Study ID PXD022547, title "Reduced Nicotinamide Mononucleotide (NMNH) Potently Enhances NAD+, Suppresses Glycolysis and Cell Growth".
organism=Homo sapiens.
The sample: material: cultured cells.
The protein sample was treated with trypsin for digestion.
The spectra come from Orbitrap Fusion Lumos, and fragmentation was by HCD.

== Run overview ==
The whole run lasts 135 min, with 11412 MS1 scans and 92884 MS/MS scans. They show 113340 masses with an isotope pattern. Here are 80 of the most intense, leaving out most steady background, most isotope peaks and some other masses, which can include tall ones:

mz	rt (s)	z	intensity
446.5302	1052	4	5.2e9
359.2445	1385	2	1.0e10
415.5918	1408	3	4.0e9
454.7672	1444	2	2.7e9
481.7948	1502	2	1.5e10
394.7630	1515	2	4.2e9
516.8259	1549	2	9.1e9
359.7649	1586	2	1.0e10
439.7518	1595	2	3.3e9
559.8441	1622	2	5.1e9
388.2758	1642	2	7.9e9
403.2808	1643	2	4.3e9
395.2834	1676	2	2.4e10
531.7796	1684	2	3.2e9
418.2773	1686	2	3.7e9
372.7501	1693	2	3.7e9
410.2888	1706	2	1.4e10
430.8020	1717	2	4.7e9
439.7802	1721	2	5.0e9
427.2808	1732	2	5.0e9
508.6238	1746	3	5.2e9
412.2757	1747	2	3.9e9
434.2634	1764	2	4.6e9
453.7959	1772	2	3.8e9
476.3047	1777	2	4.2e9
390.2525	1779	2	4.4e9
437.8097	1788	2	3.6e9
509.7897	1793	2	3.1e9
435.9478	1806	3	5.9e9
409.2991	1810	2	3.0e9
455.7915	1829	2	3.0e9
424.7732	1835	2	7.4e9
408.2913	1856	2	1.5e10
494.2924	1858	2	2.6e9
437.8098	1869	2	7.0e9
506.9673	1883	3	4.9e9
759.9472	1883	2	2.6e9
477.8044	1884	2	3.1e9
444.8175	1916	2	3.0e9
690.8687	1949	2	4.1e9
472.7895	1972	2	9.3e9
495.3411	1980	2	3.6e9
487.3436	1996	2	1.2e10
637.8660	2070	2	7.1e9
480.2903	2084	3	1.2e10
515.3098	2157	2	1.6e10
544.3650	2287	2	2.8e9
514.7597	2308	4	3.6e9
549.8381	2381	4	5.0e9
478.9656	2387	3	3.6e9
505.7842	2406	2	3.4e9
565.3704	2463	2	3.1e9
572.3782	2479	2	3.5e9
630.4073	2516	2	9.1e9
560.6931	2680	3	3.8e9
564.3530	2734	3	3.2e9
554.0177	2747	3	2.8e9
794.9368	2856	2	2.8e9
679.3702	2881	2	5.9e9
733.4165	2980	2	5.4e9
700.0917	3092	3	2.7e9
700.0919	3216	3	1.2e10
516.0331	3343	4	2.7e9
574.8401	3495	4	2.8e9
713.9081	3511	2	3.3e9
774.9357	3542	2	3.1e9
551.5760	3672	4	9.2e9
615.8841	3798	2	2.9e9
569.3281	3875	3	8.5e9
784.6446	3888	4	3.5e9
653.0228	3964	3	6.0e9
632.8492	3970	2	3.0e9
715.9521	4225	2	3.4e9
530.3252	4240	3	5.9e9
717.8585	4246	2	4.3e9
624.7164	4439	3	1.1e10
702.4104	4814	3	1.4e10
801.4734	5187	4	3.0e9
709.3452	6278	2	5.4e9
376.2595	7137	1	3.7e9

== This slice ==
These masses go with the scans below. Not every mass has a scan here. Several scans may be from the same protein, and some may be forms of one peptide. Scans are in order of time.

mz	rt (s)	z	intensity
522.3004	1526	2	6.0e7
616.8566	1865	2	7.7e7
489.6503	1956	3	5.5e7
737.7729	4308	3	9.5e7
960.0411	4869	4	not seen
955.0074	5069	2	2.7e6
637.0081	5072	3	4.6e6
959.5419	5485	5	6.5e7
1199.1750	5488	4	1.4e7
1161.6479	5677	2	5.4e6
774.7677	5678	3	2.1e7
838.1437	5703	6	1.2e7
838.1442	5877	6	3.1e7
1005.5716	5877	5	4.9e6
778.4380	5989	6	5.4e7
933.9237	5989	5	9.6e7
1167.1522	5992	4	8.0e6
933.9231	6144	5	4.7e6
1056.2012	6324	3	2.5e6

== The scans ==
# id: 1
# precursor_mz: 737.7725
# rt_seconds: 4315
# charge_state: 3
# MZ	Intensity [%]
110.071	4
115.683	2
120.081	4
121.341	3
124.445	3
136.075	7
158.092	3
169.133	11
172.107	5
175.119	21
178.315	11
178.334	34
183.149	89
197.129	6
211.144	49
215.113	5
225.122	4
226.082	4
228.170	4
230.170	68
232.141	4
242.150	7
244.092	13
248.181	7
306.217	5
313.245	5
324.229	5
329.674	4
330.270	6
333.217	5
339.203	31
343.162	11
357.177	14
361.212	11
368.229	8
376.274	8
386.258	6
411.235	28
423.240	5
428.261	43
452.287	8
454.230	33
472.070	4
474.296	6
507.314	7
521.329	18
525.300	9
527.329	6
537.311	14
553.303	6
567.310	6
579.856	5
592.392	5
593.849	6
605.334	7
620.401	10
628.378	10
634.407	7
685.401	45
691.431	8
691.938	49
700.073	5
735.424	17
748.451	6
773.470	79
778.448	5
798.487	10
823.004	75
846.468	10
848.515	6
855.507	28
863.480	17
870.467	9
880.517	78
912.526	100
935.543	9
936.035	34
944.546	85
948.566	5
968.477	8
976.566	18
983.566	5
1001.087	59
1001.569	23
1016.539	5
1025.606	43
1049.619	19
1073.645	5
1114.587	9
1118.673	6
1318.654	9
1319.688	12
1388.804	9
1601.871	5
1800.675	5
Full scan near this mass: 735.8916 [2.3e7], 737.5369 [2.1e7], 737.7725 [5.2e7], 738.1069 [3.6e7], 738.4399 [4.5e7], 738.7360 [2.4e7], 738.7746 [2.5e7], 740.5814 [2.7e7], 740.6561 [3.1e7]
Candidates:
1. LPLQDVYK[TMT6plex]IGGIGTVPVGR: confident
Fragment assignments:
ion	m/z
y1	175.12
y2	232.14
y4	428.26
y5	527.33
y6	628.38
y7	685.40
y8	798.49
y9	855.51
y10	912.53
y11	1025.61
y12^2+	691.94
y13^2+	773.47
y14^2+	823.00
y15^2+	880.52
y16^2+	944.55
y17^2+	1001.09
y18^2+	1049.62
b2	211.14
b3	324.23
b4	452.29
b5	567.31
b8^2+	593.85
y1-NH3	158.09
y2-NH3	215.11
y4-NH3	411.24
y16-H2O^2+	935.54
y16-NH3^2+	936.04
b3-H2O	306.22
a2	183.15
internal VP-CO	169.13
internal VP	197.13
internal LQ	242.15
internal QD	244.09
internal PLQ	339.20
internal QDV	343.16
internal LQD	357.18
internal PLQD	454.23
internal YK[TMT6plex]	521.33
internal VYK[TMT6plex]	620.40
internal YK[TMT6plex]IG	691.43
internal DVYK[TMT6plex]	735.42
immonium Y	136.08
whole tag	230.17

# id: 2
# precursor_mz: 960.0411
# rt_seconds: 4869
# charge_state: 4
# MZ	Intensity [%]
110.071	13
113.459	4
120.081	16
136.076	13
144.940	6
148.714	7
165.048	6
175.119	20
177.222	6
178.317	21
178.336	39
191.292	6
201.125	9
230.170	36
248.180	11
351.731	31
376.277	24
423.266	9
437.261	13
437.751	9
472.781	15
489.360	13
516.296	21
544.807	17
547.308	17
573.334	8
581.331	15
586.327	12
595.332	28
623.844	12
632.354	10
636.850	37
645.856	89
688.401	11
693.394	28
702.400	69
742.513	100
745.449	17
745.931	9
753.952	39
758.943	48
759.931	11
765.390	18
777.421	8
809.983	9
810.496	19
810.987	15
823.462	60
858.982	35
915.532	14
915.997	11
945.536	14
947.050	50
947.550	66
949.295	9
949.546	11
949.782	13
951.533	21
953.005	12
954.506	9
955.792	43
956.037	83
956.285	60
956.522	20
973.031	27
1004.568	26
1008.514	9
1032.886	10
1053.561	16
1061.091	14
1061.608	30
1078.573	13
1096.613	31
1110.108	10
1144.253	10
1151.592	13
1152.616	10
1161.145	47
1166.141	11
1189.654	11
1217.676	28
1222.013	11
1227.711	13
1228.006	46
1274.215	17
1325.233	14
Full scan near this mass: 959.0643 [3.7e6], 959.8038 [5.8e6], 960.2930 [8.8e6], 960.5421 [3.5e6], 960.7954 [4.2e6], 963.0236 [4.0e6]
Candidates:
1. [TMT6plex]-K[TMT6plex]DGNASGTTLLEALDC[Carbamidomethyl]ILPPTRPTDK[TMT6plex]PLR: confident
Fragment assignments:
ion	m/z
y1	175.12
y4	742.51
y4^3+	248.18
y11^2+	753.95
y12^2+	810.50
y14^2+	947.05
y15^2+	1004.57
y16^2+	1061.09
y17^2+	1096.61
y18^2+	1161.15
y19^2+	1217.68
y20^2+	1274.22
b2^2+	351.73
b4^2+	437.26
b5^2+	472.78
b6^2+	516.30
b7^2+	544.81
b8	1189.65
b8^2+	595.33
b9^2+	645.86
b10^2+	702.40
b11^2+	758.94
b12^2+	823.46
b13^2+	858.98
b14^2+	915.53
b15^2+	973.03
b18^2+	1166.14
y11-NH3^2+	745.45
y18-NH3^2+	1152.62
b8-H2O^2+	586.33
b9-H2O^2+	636.85
b10-H2O^2+	693.39
precursor-NH3^4+	955.79
whole tag	230.17
y14^2+ 13C	947.55
precursor-NH3^4+ 13C	956.04
precursor-NH3^4+ 13C2	956.29

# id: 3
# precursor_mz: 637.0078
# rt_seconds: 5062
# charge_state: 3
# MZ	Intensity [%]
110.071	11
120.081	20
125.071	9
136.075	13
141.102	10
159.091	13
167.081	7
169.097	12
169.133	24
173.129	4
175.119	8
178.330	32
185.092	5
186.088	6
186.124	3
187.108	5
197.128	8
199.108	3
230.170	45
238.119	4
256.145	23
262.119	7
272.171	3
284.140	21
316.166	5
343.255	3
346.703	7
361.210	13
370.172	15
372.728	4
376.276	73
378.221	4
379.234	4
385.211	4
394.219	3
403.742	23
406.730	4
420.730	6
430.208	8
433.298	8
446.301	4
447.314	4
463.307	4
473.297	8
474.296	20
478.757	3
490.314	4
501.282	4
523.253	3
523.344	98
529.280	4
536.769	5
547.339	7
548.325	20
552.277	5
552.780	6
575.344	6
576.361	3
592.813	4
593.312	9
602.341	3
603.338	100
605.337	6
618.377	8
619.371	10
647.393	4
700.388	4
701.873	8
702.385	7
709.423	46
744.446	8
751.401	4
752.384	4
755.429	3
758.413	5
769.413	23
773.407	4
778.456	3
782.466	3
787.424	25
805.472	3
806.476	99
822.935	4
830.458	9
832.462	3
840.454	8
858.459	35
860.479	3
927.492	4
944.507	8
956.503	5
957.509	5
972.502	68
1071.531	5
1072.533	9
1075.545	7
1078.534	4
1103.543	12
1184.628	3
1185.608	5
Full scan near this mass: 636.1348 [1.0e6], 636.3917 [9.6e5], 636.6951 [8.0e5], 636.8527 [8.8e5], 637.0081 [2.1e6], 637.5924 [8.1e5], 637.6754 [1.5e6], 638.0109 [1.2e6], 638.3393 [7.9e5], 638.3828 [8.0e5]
Candidates:
1. [TMT6plex]-MLEPSANMPWFK[TMT6plex]: confident
Fragment assignments:
ion	m/z
y1	376.28
y2	523.34
y3	709.42
y4	806.48
y4^2+	403.74
b1	361.21
b2	474.30
b3	603.34
b4	700.39
b5	787.42
b6	858.46
b7	972.50
b8	1103.54
y3-NH3^2+	346.70
b5-H2O	769.41
b6-H2O	840.45
a2	446.30
a3	575.34
a6	830.46
a7	944.51
a8	1075.55
internal PS-H2O	167.08
internal PS	185.09
internal AN	186.09
internal PW-CO	256.15
internal PW	284.14
internal PSAN	370.17
immonium F	120.08
immonium W	159.09
whole tag	230.17

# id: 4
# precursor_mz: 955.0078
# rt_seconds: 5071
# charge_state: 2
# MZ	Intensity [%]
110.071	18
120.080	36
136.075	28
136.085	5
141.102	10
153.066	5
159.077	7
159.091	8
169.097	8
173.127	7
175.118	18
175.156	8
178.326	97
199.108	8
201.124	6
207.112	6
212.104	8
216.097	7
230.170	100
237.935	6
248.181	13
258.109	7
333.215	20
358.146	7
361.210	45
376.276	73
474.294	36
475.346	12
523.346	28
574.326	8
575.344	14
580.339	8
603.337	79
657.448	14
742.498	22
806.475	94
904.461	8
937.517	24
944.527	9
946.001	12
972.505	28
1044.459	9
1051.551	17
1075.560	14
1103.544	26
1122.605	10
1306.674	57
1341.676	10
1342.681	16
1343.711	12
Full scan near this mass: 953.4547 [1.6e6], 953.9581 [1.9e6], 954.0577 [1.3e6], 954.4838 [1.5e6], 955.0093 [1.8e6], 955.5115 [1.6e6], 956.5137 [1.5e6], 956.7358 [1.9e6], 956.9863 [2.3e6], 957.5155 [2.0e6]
The same neutral mass as scan 3, at another charge and at about the same time. Shared peaks include scan 3's b1, b2, b3, b7, b8, y1, y2 and y4.
Candidates:
1. [TMT6plex]-MLEPSANMPWFK[TMT6plex]: confident
Fragment assignments:
ion	m/z
y1	376.28
y2	523.35
y4	806.48
y5	937.52
y6	1051.55
y7	1122.61
y9	1306.67
b1	361.21
b2	474.29
b3	603.34
b7	972.51
b8	1103.54
a1	333.22
a3	575.34
precursor-H2O^2+	946.00
internal SA	159.08
immonium F	120.08
immonium W	159.09
whole tag	230.17

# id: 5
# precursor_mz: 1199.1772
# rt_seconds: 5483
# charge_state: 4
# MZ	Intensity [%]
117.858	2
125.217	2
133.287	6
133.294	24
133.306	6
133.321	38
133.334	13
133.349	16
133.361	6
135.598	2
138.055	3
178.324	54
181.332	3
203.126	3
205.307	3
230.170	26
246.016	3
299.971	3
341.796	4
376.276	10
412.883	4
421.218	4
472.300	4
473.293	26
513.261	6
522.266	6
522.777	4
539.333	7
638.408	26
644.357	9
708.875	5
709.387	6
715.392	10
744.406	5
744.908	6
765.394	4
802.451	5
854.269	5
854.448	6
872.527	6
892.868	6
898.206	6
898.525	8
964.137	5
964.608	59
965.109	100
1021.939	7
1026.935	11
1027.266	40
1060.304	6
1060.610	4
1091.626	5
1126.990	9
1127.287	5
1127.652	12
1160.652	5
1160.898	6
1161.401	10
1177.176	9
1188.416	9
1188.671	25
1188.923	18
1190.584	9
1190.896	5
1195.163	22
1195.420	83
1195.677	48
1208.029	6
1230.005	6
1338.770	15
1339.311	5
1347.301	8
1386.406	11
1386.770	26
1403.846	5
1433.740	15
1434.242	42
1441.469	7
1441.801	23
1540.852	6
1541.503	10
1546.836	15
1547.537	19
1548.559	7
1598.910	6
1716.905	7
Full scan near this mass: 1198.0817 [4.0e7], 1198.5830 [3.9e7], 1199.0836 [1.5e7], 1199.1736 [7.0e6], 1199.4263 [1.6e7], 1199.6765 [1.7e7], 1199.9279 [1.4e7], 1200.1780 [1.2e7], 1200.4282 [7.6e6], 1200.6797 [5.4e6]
Candidates:
1. [TMT6plex]-KDGNASGTTLLEALDC[Carbamidomethyl]ILPPTRPTDK[TMT6plex]PLRLPLQDVYK[TMT6plex]: likely
2. K[TMT6plex]DGNASGTTLLEALDC[Carbamidomethyl]ILPPTRPTDK[TMT6plex]PLRLPLQDVYK[TMT6plex]: unlikely
Fragment assignments (first sequence):
ion	m/z
y1	376.28
y2	539.33
y3	638.41
y7	1091.63
y12^2+	964.61
y19^3+	898.21
y22^3+	1026.94
b2	473.29
b4	644.36
b5	715.39
b12^2+	708.88
b13^2+	744.41
b25^2+	1433.74
b7-H2O^2+	421.22
b9-H2O^2+	522.27
whole tag	230.17
b13^2+ 13C	744.91
y12^2+ 13C	965.11
y22^3+ 13C	1027.27
b25^2+ 13C	1434.24

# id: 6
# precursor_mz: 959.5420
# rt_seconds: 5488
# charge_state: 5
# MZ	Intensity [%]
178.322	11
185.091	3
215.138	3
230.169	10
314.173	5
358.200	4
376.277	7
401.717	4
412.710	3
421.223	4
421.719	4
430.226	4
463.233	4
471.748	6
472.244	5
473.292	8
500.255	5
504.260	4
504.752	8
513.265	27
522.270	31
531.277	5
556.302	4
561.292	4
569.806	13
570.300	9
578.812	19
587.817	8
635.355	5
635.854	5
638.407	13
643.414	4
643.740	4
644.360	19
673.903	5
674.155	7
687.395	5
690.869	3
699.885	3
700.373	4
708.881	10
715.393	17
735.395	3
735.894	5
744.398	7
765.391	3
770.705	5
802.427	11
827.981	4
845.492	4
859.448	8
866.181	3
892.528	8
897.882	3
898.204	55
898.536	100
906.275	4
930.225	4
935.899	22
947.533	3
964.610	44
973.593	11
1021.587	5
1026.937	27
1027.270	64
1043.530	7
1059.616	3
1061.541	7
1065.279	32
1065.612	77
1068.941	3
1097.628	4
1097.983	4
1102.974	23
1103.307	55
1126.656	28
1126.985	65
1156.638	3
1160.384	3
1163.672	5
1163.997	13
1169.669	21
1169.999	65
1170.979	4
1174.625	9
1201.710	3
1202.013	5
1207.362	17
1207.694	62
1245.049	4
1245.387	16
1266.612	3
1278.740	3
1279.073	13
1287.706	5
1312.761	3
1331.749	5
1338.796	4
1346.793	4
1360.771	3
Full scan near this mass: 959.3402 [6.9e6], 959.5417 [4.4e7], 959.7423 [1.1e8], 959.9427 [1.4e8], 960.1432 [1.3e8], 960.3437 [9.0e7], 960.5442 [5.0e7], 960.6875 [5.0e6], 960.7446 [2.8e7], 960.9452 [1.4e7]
Candidates:
1. K[TMT6plex]DGNASGTTLLEALDC[Carbamidomethyl]ILPPTRPTDK[TMT6plex]PLRLPLQDVYK[TMT6plex]: probable
2. [TMT6plex]-KDGNASGTTLLEALDC[Carbamidomethyl]ILPPTRPTDK[TMT6plex]PLRLPLQDVYK[TMT6plex]: unlikely
Fragment assignments (first sequence):
ion	m/z
y1	376.28
y3	638.41
y12^2+	964.61
y12^3+	643.41
y19^2+	1346.79
y19^3+	898.20
y20^3+	935.90
y21^3+	973.59
y22^3+	1026.94
y23^3+	1065.28
y24^3+	1102.97
y25^3+	1126.66
y26^3+	1169.67
y27^3+	1207.36
y28^3+	1245.05
y29^3+	1278.74
b2	473.29
b4	644.36
b5	715.39
b5^2+	358.20
b6	802.43
b6^2+	401.72
b7	859.45
b7^2+	430.23
b9	1061.54
b9^2+	531.28
b10	1174.63
b10^2+	587.82
b11	1287.71
b12^2+	708.88
b13^2+	744.40
b4-NH3^2+	314.17
b7-H2O^2+	421.22
b7-NH3^2+	421.72
b8-H2O^2+	471.75
b8-NH3^2+	472.24
b9-H2O	1043.53
b9-H2O^2+	522.27
b10-H2O^2+	578.81
b11-H2O^2+	635.36
b12-NH3^2+	700.37
b13-H2O^2+	735.40
b13-NH3^2+	735.89
a5	687.40
internal TL	215.14
whole tag	230.17
b11-H2O^2+ 13C	635.85
y19^3+ 13C	898.54
y22^3+ 13C	1027.27
y23^3+ 13C	1065.61
y24^3+ 13C	1103.31
y25^3+ 13C	1126.99
y26^3+ 13C	1170.00
y27^3+ 13C	1207.69
y28^3+ 13C	1245.39
y29^3+ 13C	1279.07

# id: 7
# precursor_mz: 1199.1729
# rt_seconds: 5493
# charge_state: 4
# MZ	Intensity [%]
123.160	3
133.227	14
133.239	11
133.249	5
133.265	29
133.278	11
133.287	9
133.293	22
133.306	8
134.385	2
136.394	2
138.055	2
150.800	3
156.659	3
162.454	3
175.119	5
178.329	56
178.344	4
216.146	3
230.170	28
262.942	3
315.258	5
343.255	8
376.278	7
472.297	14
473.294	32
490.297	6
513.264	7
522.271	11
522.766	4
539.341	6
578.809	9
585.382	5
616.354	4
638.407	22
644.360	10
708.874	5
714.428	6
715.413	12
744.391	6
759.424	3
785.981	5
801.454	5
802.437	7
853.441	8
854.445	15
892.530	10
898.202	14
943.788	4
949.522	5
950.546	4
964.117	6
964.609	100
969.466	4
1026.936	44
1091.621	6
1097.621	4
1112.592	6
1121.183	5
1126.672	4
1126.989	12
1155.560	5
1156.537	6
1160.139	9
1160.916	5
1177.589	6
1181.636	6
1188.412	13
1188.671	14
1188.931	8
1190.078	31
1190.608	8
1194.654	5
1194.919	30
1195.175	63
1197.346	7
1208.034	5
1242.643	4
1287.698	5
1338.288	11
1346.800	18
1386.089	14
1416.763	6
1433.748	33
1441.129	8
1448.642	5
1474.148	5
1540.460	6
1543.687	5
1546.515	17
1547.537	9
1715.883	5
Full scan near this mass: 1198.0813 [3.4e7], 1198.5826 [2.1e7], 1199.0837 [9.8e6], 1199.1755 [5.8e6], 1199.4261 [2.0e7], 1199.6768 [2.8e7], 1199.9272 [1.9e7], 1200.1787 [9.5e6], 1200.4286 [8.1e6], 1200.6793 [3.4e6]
The same neutral mass as scan 6, in a different charge state and at about the same time. Recurring here: that scan's b13^2+, y1, y3, y12^2+, y19^2+, y19^3+, y22^3+ and y25^3+.
Candidates:
1. K[TMT6plex]DGNASGTTLLEALDC[Carbamidomethyl]ILPPTRPTDK[TMT6plex]PLRLPLQDVYK[TMT6plex]: probable
2. [TMT6plex]-KDGNASGTTLLEALDC[Carbamidomethyl]ILPPTRPTDK[TMT6plex]PLRLPLQDVYK[TMT6plex]: unlikely
Fragment assignments (first sequence):
ion	m/z
y1	376.28
y2	539.34
y3	638.41
y7	1091.62
y11^2+	785.98
y12^2+	964.61
y15^2+	1121.18
y19^2+	1346.80
y19^3+	898.20
y22^3+	1026.94
y25^3+	1126.67
y35^3+	1441.13
b2	473.29
b4	644.36
b6	802.44
b11	1287.70
b12	1416.76
b12^2+	708.87
b13^2+	744.39
b15	1715.88
b25^2+	1433.75
b29^3+	1197.35
b34^3+	1386.09
y19-NH3^2+	1338.29
b9-H2O^2+	522.27
b9-NH3^2+	522.77
b10-H2O^2+	578.81
b21-NH3^2+	1190.61
precursor-H2O^4+	1194.65
precursor-NH3^4+	1194.92
whole tag	230.17
precursor-NH3^4+ 13C	1195.18

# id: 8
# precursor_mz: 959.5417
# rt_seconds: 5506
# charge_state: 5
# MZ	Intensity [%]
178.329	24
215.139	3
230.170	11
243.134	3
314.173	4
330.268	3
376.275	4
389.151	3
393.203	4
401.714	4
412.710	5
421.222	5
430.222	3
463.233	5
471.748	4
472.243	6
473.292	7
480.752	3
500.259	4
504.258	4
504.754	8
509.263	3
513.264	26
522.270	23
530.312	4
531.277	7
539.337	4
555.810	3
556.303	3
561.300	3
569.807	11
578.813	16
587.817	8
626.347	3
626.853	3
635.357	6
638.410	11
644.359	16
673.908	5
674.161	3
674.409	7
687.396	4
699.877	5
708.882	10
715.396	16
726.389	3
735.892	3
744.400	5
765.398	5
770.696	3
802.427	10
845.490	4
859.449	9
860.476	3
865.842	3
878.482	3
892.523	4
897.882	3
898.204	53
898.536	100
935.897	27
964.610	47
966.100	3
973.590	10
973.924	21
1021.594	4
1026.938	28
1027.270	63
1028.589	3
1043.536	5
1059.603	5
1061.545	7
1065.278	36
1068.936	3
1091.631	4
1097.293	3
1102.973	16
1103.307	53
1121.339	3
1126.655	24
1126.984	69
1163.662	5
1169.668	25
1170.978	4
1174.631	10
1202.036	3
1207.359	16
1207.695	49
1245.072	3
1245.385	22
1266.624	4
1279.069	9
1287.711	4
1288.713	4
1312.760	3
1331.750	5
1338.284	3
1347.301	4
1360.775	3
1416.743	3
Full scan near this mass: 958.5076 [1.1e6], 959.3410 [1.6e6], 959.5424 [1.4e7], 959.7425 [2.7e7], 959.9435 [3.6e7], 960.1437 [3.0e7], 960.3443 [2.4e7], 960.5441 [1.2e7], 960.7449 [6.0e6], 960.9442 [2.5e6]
Same precursor as scan 6 and at about the same time. Shared peaks include scan 6's y20^3+, y21^3+, y22^3+, y23^3+, y24^3+, y25^3+, y26^3+ and y27^3+.
Candidates:
1. K[TMT6plex]DGNASGTTLLEALDC[Carbamidomethyl]ILPPTRPTDK[TMT6plex]PLRLPLQDVYK[TMT6plex]: probable
2. [TMT6plex]-KDGNASGTTLLEALDC[Carbamidomethyl]ILPPTRPTDK[TMT6plex]PLRLPLQDVYK[TMT6plex]: unlikely
Fragment assignments (first sequence):
ion	m/z
y1	376.28
y2	539.34
y3	638.41
y7	1091.63
y12^2+	964.61
y19^3+	898.20
y20^3+	935.90
y21^3+	973.59
y22^3+	1026.94
y23^3+	1065.28
y24^3+	1102.97
y25^3+	1126.66
y26^3+	1169.67
y27^3+	1207.36
b2	473.29
b3	530.31
b4	644.36
b5	715.40
b6	802.43
b6^2+	401.71
b7	859.45
b8^2+	480.75
b9	1061.55
b9^2+	531.28
b10	1174.63
b10^2+	587.82
b11	1287.71
b12	1416.74
b12^2+	708.88
b13^2+	744.40
y19-NH3^2+	1338.28
b4-H2O	626.35
b6-NH3^2+	393.20
b7-H2O^2+	421.22
b8-H2O^2+	471.75
b8-NH3^2+	472.24
b9-H2O	1043.54
b9-H2O^2+	522.27
b10-H2O^2+	578.81
b11-H2O^2+	635.36
b12-H2O^2+	699.88
b13-NH3^2+	735.89
a1	330.27
a5	687.40
internal TL	215.14
internal LE	243.13
internal LEA	314.17
internal LDC[Carbamidomethyl]	389.15
whole tag	230.17
y19^3+ 13C	898.54
y21^3+ 13C	973.92
y22^3+ 13C	1027.27
y24^3+ 13C	1103.31
y25^3+ 13C	1126.98
y27^3+ 13C	1207.70
b11 13C	1288.71

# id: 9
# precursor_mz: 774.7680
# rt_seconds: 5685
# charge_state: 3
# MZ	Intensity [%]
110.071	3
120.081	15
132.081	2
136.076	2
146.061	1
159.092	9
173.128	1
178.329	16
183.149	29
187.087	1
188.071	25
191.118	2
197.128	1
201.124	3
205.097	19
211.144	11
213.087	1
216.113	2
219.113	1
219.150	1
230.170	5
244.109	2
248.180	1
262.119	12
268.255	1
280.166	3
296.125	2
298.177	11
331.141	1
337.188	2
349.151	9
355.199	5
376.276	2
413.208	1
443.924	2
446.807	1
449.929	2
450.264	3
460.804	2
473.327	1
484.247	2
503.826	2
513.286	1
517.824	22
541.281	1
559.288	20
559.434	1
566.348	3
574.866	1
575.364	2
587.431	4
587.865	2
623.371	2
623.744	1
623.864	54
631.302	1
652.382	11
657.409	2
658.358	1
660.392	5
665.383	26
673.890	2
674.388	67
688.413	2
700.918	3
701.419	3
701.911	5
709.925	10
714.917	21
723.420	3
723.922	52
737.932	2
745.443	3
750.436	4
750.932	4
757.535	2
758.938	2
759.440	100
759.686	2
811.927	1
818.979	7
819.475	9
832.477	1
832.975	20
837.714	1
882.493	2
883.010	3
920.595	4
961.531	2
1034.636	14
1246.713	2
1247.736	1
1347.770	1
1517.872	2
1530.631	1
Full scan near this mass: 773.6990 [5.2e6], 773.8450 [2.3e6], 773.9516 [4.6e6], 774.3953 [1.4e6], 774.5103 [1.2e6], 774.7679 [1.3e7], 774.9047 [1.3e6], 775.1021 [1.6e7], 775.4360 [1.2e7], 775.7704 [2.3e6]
Candidates:
1. [TMT6plex]-K[TMT6plex]IGYNPDTVAFVPISGW: confident
Fragment assignments:
ion	m/z
y1	205.10
y2	262.12
y3	349.15
y5	559.29
y6	658.36
b1	587.43
b3	757.54
b4	920.60
b4^2+	460.80
b5	1034.64
b5^2+	517.82
b6^2+	566.35
b7	1246.71
b7^2+	623.86
b8	1347.77
b8^2+	674.39
b9^2+	723.92
b10	1517.87
b10^2+	759.44
b11^2+	832.98
y1-H2O	187.09
y2-H2O	244.11
y3-H2O	331.14
y5-H2O	541.28
b8-H2O^2+	665.38
b9-H2O^2+	714.92
b10-H2O^2+	750.44
b10-NH3^2+	750.93
a1	559.43
internal TV-CO	173.13
internal PI-CO	183.15
internal AF-CO	191.12
internal VP	197.13
internal TV	201.12
internal PI	211.14
internal PD	213.09
internal AF	219.11
internal PIS-H2O	280.17
internal PIS	298.18
internal PISG	355.20
immonium F	120.08
immonium Y	136.08
immonium W	159.09
whole tag	230.17

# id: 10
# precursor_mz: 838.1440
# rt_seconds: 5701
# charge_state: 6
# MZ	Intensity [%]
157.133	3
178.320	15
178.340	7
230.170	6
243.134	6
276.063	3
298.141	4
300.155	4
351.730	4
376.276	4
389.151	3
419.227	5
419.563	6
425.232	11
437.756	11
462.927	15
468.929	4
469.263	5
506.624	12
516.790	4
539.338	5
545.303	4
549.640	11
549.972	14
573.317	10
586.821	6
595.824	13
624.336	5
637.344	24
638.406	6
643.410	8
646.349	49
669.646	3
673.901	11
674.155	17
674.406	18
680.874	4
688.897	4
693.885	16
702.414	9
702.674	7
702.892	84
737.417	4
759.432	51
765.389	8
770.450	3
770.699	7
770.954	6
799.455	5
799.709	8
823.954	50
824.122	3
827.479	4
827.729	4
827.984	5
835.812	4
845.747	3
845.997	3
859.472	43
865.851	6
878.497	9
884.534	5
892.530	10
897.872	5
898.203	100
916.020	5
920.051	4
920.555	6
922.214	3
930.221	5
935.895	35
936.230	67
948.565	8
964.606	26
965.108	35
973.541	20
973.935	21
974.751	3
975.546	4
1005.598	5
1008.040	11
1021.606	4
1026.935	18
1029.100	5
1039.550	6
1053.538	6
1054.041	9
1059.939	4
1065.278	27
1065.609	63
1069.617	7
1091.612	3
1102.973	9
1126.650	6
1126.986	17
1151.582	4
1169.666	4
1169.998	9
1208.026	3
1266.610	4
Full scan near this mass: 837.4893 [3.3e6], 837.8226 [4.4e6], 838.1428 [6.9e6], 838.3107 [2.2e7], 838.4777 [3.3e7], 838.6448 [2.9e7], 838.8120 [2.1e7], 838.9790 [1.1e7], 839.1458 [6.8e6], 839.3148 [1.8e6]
Compared with scan 6, the neutral mass is about 230.15 Da heavier. The peaks in common include scan 6's y12^3+, y19^3+, y20^3+, y22^3+, y23^3+, y24^3+, y25^3+ and y26^3+. Moved by the same mass, divided by the ion's charge: scan 6's b6^2+ to 516.79, b7^2+ to 545.30, b9^2+ to 646.35, b10^2+ to 702.89, b12^2+ to 823.95.
Candidates:
1. [TMT6plex]-K[TMT6plex]DGN[Deamidated]ASGTTLLEALDC[Carbamidomethyl]ILPPTRPTDK[TMT6plex]PLRLPLQDVYK[TMT6plex]: probable
Fragment assignments:
ion	m/z
y1	376.28
y2	539.34
y3	638.41
y12^2+	964.61
y12^3+	643.41
y18^3+	865.85
y19^3+	898.20
y20^3+	935.90
y22^3+	1026.94
y23^3+	1065.28
y24^3+	1102.97
y25^3+	1126.65
y26^3+	1169.67
b2^2+	351.73
b4^2+	437.76
b6^2+	516.79
b7^2+	545.30
b8^2+	595.82
b9^2+	646.35
b10^2+	702.89
b11^2+	759.43
b12^2+	823.95
b13^2+	859.47
b14^2+	916.02
b16^2+	1053.54
b8-H2O^2+	586.82
b9-H2O^2+	637.34
b10-H2O^2+	693.89
internal LE	243.13
internal DC[Carbamidomethyl]	276.06
internal ALD	300.16
internal LDC[Carbamidomethyl]	389.15
whole tag	230.17
y20^3+ 13C	936.23
y12^2+ 13C	965.11
b16^2+ 13C	1054.04
y23^3+ 13C	1065.61
y25^3+ 13C	1126.99
y26^3+ 13C	1170.00

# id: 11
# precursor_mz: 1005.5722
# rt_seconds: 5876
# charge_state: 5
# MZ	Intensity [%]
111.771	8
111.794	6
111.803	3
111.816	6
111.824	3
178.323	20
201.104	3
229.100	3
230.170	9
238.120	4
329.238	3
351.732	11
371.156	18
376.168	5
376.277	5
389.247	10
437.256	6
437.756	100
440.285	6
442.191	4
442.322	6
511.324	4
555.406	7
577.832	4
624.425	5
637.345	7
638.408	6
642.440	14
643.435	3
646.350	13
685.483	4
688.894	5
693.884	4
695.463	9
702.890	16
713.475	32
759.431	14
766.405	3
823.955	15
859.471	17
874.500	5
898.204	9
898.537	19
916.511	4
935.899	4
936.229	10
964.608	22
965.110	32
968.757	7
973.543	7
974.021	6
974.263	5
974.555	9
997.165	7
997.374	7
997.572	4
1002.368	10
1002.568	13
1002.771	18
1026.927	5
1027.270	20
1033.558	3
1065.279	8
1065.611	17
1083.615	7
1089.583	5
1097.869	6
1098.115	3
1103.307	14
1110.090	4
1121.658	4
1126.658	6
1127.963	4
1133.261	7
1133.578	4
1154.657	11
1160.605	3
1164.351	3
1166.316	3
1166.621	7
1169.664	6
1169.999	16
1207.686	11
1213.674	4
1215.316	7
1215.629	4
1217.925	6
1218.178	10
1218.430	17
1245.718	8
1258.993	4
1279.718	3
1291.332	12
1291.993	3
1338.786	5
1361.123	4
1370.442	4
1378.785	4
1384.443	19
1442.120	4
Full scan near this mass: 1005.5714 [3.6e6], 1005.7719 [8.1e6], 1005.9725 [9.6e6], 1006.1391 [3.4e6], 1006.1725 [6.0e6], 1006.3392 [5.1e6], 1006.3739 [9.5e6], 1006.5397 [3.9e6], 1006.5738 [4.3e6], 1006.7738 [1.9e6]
The same neutral mass as scan 10, in a different charge state, but 3 min later. The peaks in common include scan 10's y3, y12^2+, y19^3+, y20^3+, y22^3+, y23^3+, y25^3+ and y26^3+.
Candidates:
1. [TMT6plex]-K[TMT6plex]DGN[Deamidated]ASGTTLLEALDC[Carbamidomethyl]ILPPTRPTDK[TMT6plex]PLRLPLQDVYK[TMT6plex]: probable
Fragment assignments:
ion	m/z
y1	376.28
y3	638.41
y12^2+	964.61
y19^3+	898.20
y20^3+	935.90
y22^3+	1026.93
y23^3+	1065.28
y25^3+	1126.66
y26^3+	1169.66
b2^2+	351.73
b4	874.50
b4^2+	437.76
b7	1089.58
b9^2+	646.35
b10^2+	702.89
b11^2+	759.43
b12^2+	823.96
b13^2+	859.47
b17^2+	1110.09
b18^2+	1166.62
b9-H2O^2+	637.35
b10-H2O^2+	693.88
whole tag	230.17
y19^3+ 13C	898.54
y20^3+ 13C	936.23
y12^2+ 13C	965.11
y23^3+ 13C	1065.61
y26^3+ 13C	1170.00

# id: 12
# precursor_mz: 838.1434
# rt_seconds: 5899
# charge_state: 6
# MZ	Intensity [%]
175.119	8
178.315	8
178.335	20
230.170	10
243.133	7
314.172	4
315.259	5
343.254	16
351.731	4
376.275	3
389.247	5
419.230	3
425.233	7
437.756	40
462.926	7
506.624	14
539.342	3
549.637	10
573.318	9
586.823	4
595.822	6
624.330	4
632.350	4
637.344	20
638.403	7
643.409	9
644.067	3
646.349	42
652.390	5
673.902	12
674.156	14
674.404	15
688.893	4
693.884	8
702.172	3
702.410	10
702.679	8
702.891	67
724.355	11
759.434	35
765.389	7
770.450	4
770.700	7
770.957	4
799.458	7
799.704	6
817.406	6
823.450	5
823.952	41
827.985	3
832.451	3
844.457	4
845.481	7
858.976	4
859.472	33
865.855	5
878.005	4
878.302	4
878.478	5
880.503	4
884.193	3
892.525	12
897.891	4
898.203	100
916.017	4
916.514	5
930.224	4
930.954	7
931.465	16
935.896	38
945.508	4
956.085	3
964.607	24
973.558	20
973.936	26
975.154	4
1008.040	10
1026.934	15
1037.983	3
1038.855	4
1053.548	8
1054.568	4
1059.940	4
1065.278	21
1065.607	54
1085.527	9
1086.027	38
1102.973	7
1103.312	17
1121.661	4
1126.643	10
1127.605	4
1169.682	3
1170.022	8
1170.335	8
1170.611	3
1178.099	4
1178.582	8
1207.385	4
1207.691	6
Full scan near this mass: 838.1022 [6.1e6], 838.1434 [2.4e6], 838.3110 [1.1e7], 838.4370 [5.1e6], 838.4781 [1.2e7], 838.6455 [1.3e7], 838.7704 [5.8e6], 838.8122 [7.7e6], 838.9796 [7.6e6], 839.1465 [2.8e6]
Same precursor as scan 10, but 3 min later. Recurring here: scan 10's y12^3+, y18^3+, y19^3+, y20^3+, y22^3+, y23^3+, y24^3+ and y25^3+.
Candidates:
1. [TMT6plex]-K[TMT6plex]DGN[Deamidated]ASGTTLLEALDC[Carbamidomethyl]ILPPTRPTDK[TMT6plex]PLRLPLQDVYK[TMT6plex]: probable
Fragment assignments:
ion	m/z
y1	376.28
y2	539.34
y3	638.40
y12^2+	964.61
y12^3+	643.41
y18^3+	865.86
y19^3+	898.20
y20^3+	935.90
y22^3+	1026.93
y23^3+	1065.28
y24^3+	1102.97
y25^3+	1126.64
b2^2+	351.73
b4^2+	437.76
b8^2+	595.82
b9^2+	646.35
b10^2+	702.89
b11^2+	759.43
b12^2+	823.95
b13^2+	859.47
b14^2+	916.02
b16^2+	1053.55
y12-NH3^2+	956.09
b8-H2O^2+	586.82
b9-H2O^2+	637.34
b10-H2O^2+	693.88
internal LE	243.13
internal LEA	314.17
whole tag	230.17
b14^2+ 13C	916.51
y23^3+ 13C	1065.61
y24^3+ 13C	1103.31

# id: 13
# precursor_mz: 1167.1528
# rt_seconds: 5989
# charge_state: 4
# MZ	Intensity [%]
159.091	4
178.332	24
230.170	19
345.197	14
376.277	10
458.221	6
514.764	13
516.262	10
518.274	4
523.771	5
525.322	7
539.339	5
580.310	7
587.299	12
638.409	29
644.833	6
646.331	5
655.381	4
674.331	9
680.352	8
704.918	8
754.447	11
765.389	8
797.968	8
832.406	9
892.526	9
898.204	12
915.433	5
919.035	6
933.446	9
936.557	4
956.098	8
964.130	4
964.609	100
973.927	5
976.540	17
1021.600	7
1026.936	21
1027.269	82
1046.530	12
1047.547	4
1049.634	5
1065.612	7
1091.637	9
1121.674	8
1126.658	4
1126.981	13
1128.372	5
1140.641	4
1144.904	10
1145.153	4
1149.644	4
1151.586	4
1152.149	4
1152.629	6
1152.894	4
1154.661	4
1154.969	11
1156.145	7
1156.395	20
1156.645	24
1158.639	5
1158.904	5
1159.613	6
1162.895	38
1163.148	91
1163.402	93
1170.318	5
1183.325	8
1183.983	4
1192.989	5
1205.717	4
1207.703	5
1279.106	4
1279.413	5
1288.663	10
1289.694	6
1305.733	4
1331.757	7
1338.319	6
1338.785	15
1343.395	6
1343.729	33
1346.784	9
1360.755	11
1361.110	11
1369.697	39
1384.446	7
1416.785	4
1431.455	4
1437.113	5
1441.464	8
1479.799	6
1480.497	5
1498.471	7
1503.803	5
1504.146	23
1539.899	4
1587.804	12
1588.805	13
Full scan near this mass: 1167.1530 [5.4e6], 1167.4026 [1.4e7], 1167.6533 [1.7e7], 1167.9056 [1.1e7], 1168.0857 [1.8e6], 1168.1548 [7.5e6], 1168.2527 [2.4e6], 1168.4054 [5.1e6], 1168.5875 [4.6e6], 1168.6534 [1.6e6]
Relative to scan 7, the neutral mass is about 128.08 Da lighter. Recurring here: scan 7's y1, y2, y3, y7, y12^2+, y19^3+, y22^3+ and y25^3+. Moved by the same mass, divided by the ion's charge: scan 7's b11 to 1159.61 (b10 here), b12 to 1288.66 (b11 here), b15 to 1587.80 (b14 here), b25^2+ to 1369.70 (b24^2+ here), b34^3+ to 1343.40 (b33^3+ here).
Candidates:
1. [TMT6plex]-DGNASGTTLLEALDC[Carbamidomethyl]ILPPTRPTDK[TMT6plex]PLRLPLQDVYK[TMT6plex]: probable
Fragment assignments:
ion	m/z
y1	376.28
y2	539.34
y3	638.41
y7	1091.64
y12^2+	964.61
y19^3+	898.20
y22^2+	1539.90
y22^3+	1026.94
y25^3+	1126.66
b1	345.20
b3	516.26
b4	587.30
b5	674.33
b7	832.41
b8	933.45
b9	1046.53
b10	1159.61
b11	1288.66
b14	1587.80
b24^2+	1369.70
b33^3+	1343.40
y12-NH3^2+	956.10
b8-H2O	915.43
a5	646.33
precursor-NH3^4+	1162.90
whole tag	230.17
precursor-NH3^4+ 13C	1163.15
precursor-NH3^4+ 13C2	1163.40
b14 13C	1588.81

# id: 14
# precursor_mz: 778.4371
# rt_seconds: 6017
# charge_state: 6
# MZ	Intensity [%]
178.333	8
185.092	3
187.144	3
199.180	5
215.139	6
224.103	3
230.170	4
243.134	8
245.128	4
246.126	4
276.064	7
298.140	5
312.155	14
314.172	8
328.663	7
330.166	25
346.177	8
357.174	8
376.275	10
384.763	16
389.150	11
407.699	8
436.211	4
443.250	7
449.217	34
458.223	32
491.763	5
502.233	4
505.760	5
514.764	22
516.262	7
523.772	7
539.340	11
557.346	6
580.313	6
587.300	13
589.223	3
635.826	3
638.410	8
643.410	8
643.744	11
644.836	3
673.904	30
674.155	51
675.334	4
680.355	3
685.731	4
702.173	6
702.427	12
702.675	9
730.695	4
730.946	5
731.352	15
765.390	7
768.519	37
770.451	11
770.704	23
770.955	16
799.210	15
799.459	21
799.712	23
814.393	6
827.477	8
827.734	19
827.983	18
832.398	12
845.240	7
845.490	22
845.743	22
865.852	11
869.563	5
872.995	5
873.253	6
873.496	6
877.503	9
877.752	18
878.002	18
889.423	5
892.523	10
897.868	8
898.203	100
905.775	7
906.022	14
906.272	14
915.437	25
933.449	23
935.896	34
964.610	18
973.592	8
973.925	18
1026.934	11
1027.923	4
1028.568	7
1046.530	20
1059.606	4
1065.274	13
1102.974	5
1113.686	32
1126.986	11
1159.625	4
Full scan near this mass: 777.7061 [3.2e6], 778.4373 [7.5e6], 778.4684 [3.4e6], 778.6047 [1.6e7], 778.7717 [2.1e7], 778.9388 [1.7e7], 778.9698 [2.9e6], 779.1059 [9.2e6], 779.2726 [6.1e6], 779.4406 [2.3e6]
Same neutral mass as scan 13, at another charge and at about the same time. Recurring here: that scan's b9, b10, y1, y2, y3, y12^2+, y19^3+ and y22^3+.
Candidates:
1. [TMT6plex]-DGNASGTTLLEALDC[Carbamidomethyl]ILPPTRPTDK[TMT6plex]PLRLPLQDVYK[TMT6plex]: confident
Fragment assignments:
ion	m/z
y1	376.28
y2	539.34
y3	638.41
y12^2+	964.61
y12^3+	643.41
y18^3+	865.85
y19^3+	898.20
y20^3+	935.90
y21^3+	973.59
y22^3+	1026.93
y23^3+	1065.27
y24^3+	1102.97
b3	516.26
b4	587.30
b6	731.35
b7	832.40
b8	933.45
b9	1046.53
b10	1159.63
b7-H2O	814.39
b8-H2O	915.44
internal LEA	314.17
internal LQD	357.17
internal LDC[Carbamidomethyl]	389.15
internal LDC[Carbamidomethyl]I	502.23
whole tag	230.17
y12^3+ 13C	643.74
y21^3+ 13C	973.93

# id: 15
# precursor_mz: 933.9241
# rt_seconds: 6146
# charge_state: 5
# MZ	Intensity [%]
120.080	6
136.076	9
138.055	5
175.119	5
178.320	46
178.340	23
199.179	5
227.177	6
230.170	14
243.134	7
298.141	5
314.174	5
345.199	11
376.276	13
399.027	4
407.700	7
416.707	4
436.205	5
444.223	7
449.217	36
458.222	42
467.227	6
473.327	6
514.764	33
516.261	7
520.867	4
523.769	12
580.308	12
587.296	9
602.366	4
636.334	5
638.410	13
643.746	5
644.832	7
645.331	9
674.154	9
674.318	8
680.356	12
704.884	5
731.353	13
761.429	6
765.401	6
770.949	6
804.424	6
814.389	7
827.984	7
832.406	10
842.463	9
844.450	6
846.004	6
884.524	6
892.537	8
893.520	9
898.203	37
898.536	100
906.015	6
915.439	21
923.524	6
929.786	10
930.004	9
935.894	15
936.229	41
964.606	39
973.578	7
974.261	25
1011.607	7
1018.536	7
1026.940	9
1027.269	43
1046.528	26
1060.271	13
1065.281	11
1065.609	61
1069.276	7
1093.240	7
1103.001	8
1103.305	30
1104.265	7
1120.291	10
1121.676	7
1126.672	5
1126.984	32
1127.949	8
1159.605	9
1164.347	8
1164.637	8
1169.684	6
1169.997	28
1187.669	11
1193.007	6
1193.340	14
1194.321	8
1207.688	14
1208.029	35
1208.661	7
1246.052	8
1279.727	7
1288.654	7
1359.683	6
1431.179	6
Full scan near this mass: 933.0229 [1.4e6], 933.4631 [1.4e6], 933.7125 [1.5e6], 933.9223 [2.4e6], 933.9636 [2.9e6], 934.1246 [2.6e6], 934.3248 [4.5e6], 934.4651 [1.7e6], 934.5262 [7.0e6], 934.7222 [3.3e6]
Same neutral mass as scan 13, in a different charge state, but 3 min later. The peaks in common include scan 13's b10, b11, y1, y3, y12^2+, y19^3+, y22^3+ and y25^3+.
Candidates:
1. [TMT6plex]-DGNASGTTLLEALDC[Carbamidomethyl]ILPPTRPTDK[TMT6plex]PLRLPLQDVYK[TMT6plex]: confident
Fragment assignments:
ion	m/z
y1	376.28
y3	638.41
y12^2+	964.61
y19^3+	898.20
y20^3+	935.89
y21^3+	973.58
y22^3+	1026.94
y23^3+	1065.28
y25^3+	1126.67
y26^3+	1169.68
b1	345.20
b3	516.26
b4	587.30
b5	674.32
b6	731.35
b7	832.41
b9	1046.53
b10	1159.61
b11	1288.65
b12	1359.68
y8-NH3	1187.67
b7-H2O	814.39
b8-H2O	915.44
a9	1018.54
internal LEA	314.17
immonium Y	136.08
whole tag	230.17
y19^3+ 13C	898.54
y20^3+ 13C	936.23

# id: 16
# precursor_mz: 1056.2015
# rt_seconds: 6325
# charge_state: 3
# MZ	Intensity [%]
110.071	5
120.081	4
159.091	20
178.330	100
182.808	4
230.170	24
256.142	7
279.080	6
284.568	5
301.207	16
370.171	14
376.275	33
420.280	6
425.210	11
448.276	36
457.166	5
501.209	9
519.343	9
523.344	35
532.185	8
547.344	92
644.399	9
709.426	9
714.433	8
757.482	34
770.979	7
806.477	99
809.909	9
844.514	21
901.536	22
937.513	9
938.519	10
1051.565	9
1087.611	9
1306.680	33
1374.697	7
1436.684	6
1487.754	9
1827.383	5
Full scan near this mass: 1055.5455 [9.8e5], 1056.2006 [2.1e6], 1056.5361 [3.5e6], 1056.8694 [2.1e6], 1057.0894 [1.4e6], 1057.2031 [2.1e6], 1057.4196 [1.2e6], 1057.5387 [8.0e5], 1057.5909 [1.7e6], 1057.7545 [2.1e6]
Against scan 3, the neutral mass is about 1257.58 Da heavier. Recurring here: scan 3's y1, y2, y3 and y4.
Candidates:
1. [TMT6plex]-AFVPISGWNGDNMLEPSANMPWFK[TMT6plex]: confident
Fragment assignments:
ion	m/z
y1	376.28
y2	523.34
y3	709.43
y4	806.48
y5	937.51
y6	1051.57
y9	1306.68
b1	301.21
b2	448.28
b3	547.34
b4	644.40
b5	757.48
b6	844.51
b7	901.54
b8	1087.61
b12	1487.75
a2	420.28
internal PSAN	370.17
immonium F	120.08
immonium W	159.09
whole tag	230.17
y5 13C	938.52

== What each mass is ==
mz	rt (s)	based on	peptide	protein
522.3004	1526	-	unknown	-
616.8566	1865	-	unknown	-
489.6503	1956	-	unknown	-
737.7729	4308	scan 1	LPLQDVYK[TMT6plex]IGGIGTVPVGR	EEF1A1 (or a close relative)
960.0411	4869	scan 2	[TMT6plex]-K[TMT6plex]DGNASGTTLLEALDC[Carbamidomethyl]ILPPTRPTDK[TMT6plex]PLR	EEF1A1 (or a close relative)
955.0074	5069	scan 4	[TMT6plex]-MLEPSANMPWFK[TMT6plex]	EEF1A1 (or a close relative)
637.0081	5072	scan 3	[TMT6plex]-MLEPSANMPWFK[TMT6plex]	EEF1A1 (or a close relative)
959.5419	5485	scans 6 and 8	K[TMT6plex]DGNASGTTLLEALDC[Carbamidomethyl]ILPPTRPTDK[TMT6plex]PLRLPLQDVYK[TMT6plex] (site uncertain)	EEF1A1 (or a close relative)
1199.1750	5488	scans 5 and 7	K[TMT6plex]DGNASGTTLLEALDC[Carbamidomethyl]ILPPTRPTDK[TMT6plex]PLRLPLQDVYK[TMT6plex] (site uncertain)	EEF1A1 (or a close relative)
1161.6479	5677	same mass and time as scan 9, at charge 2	[TMT6plex]-K[TMT6plex]IGYNPDTVAFVPISGW	EEF1A1 (or a close relative)
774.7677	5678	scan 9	[TMT6plex]-K[TMT6plex]IGYNPDTVAFVPISGW	EEF1A1 (or a close relative)
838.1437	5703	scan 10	[TMT6plex]-K[TMT6plex]DGN[Deamidated]ASGTTLLEALDC[Carbamidomethyl]ILPPTRPTDK[TMT6plex]PLRLPLQDVYK[TMT6plex]	EEF1A1 (or a close relative)
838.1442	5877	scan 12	[TMT6plex]-K[TMT6plex]DGN[Deamidated]ASGTTLLEALDC[Carbamidomethyl]ILPPTRPTDK[TMT6plex]PLRLPLQDVYK[TMT6plex]	EEF1A1 (or a close relative)
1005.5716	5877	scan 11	[TMT6plex]-K[TMT6plex]DGN[Deamidated]ASGTTLLEALDC[Carbamidomethyl]ILPPTRPTDK[TMT6plex]PLRLPLQDVYK[TMT6plex]	EEF1A1 (or a close relative)
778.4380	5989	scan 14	[TMT6plex]-DGNASGTTLLEALDC[Carbamidomethyl]ILPPTRPTDK[TMT6plex]PLRLPLQDVYK[TMT6plex]	EEF1A1 (or a close relative)
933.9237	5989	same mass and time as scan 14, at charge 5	[TMT6plex]-DGNASGTTLLEALDC[Carbamidomethyl]ILPPTRPTDK[TMT6plex]PLRLPLQDVYK[TMT6plex]	EEF1A1 (or a close relative)
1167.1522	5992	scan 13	[TMT6plex]-DGNASGTTLLEALDC[Carbamidomethyl]ILPPTRPTDK[TMT6plex]PLRLPLQDVYK[TMT6plex]	EEF1A1 (or a close relative)
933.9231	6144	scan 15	[TMT6plex]-DGNASGTTLLEALDC[Carbamidomethyl]ILPPTRPTDK[TMT6plex]PLRLPLQDVYK[TMT6plex]	EEF1A1 (or a close relative)
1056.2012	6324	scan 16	[TMT6plex]-AFVPISGWNGDNMLEPSANMPWFK[TMT6plex]	EEF1A1 (or a close relative)

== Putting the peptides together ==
- Scans 1, 2, 3, 4, 5, 6, 7, 8, 9, 10, 11, 12, 13, 14, 15 and 16: 7 peptides of Elongation factor 1-alpha 1 (EEF1A1, P68104). These scans cover residues 180-212 and 219-266 of its 462 residues. Each could also come from a close relative.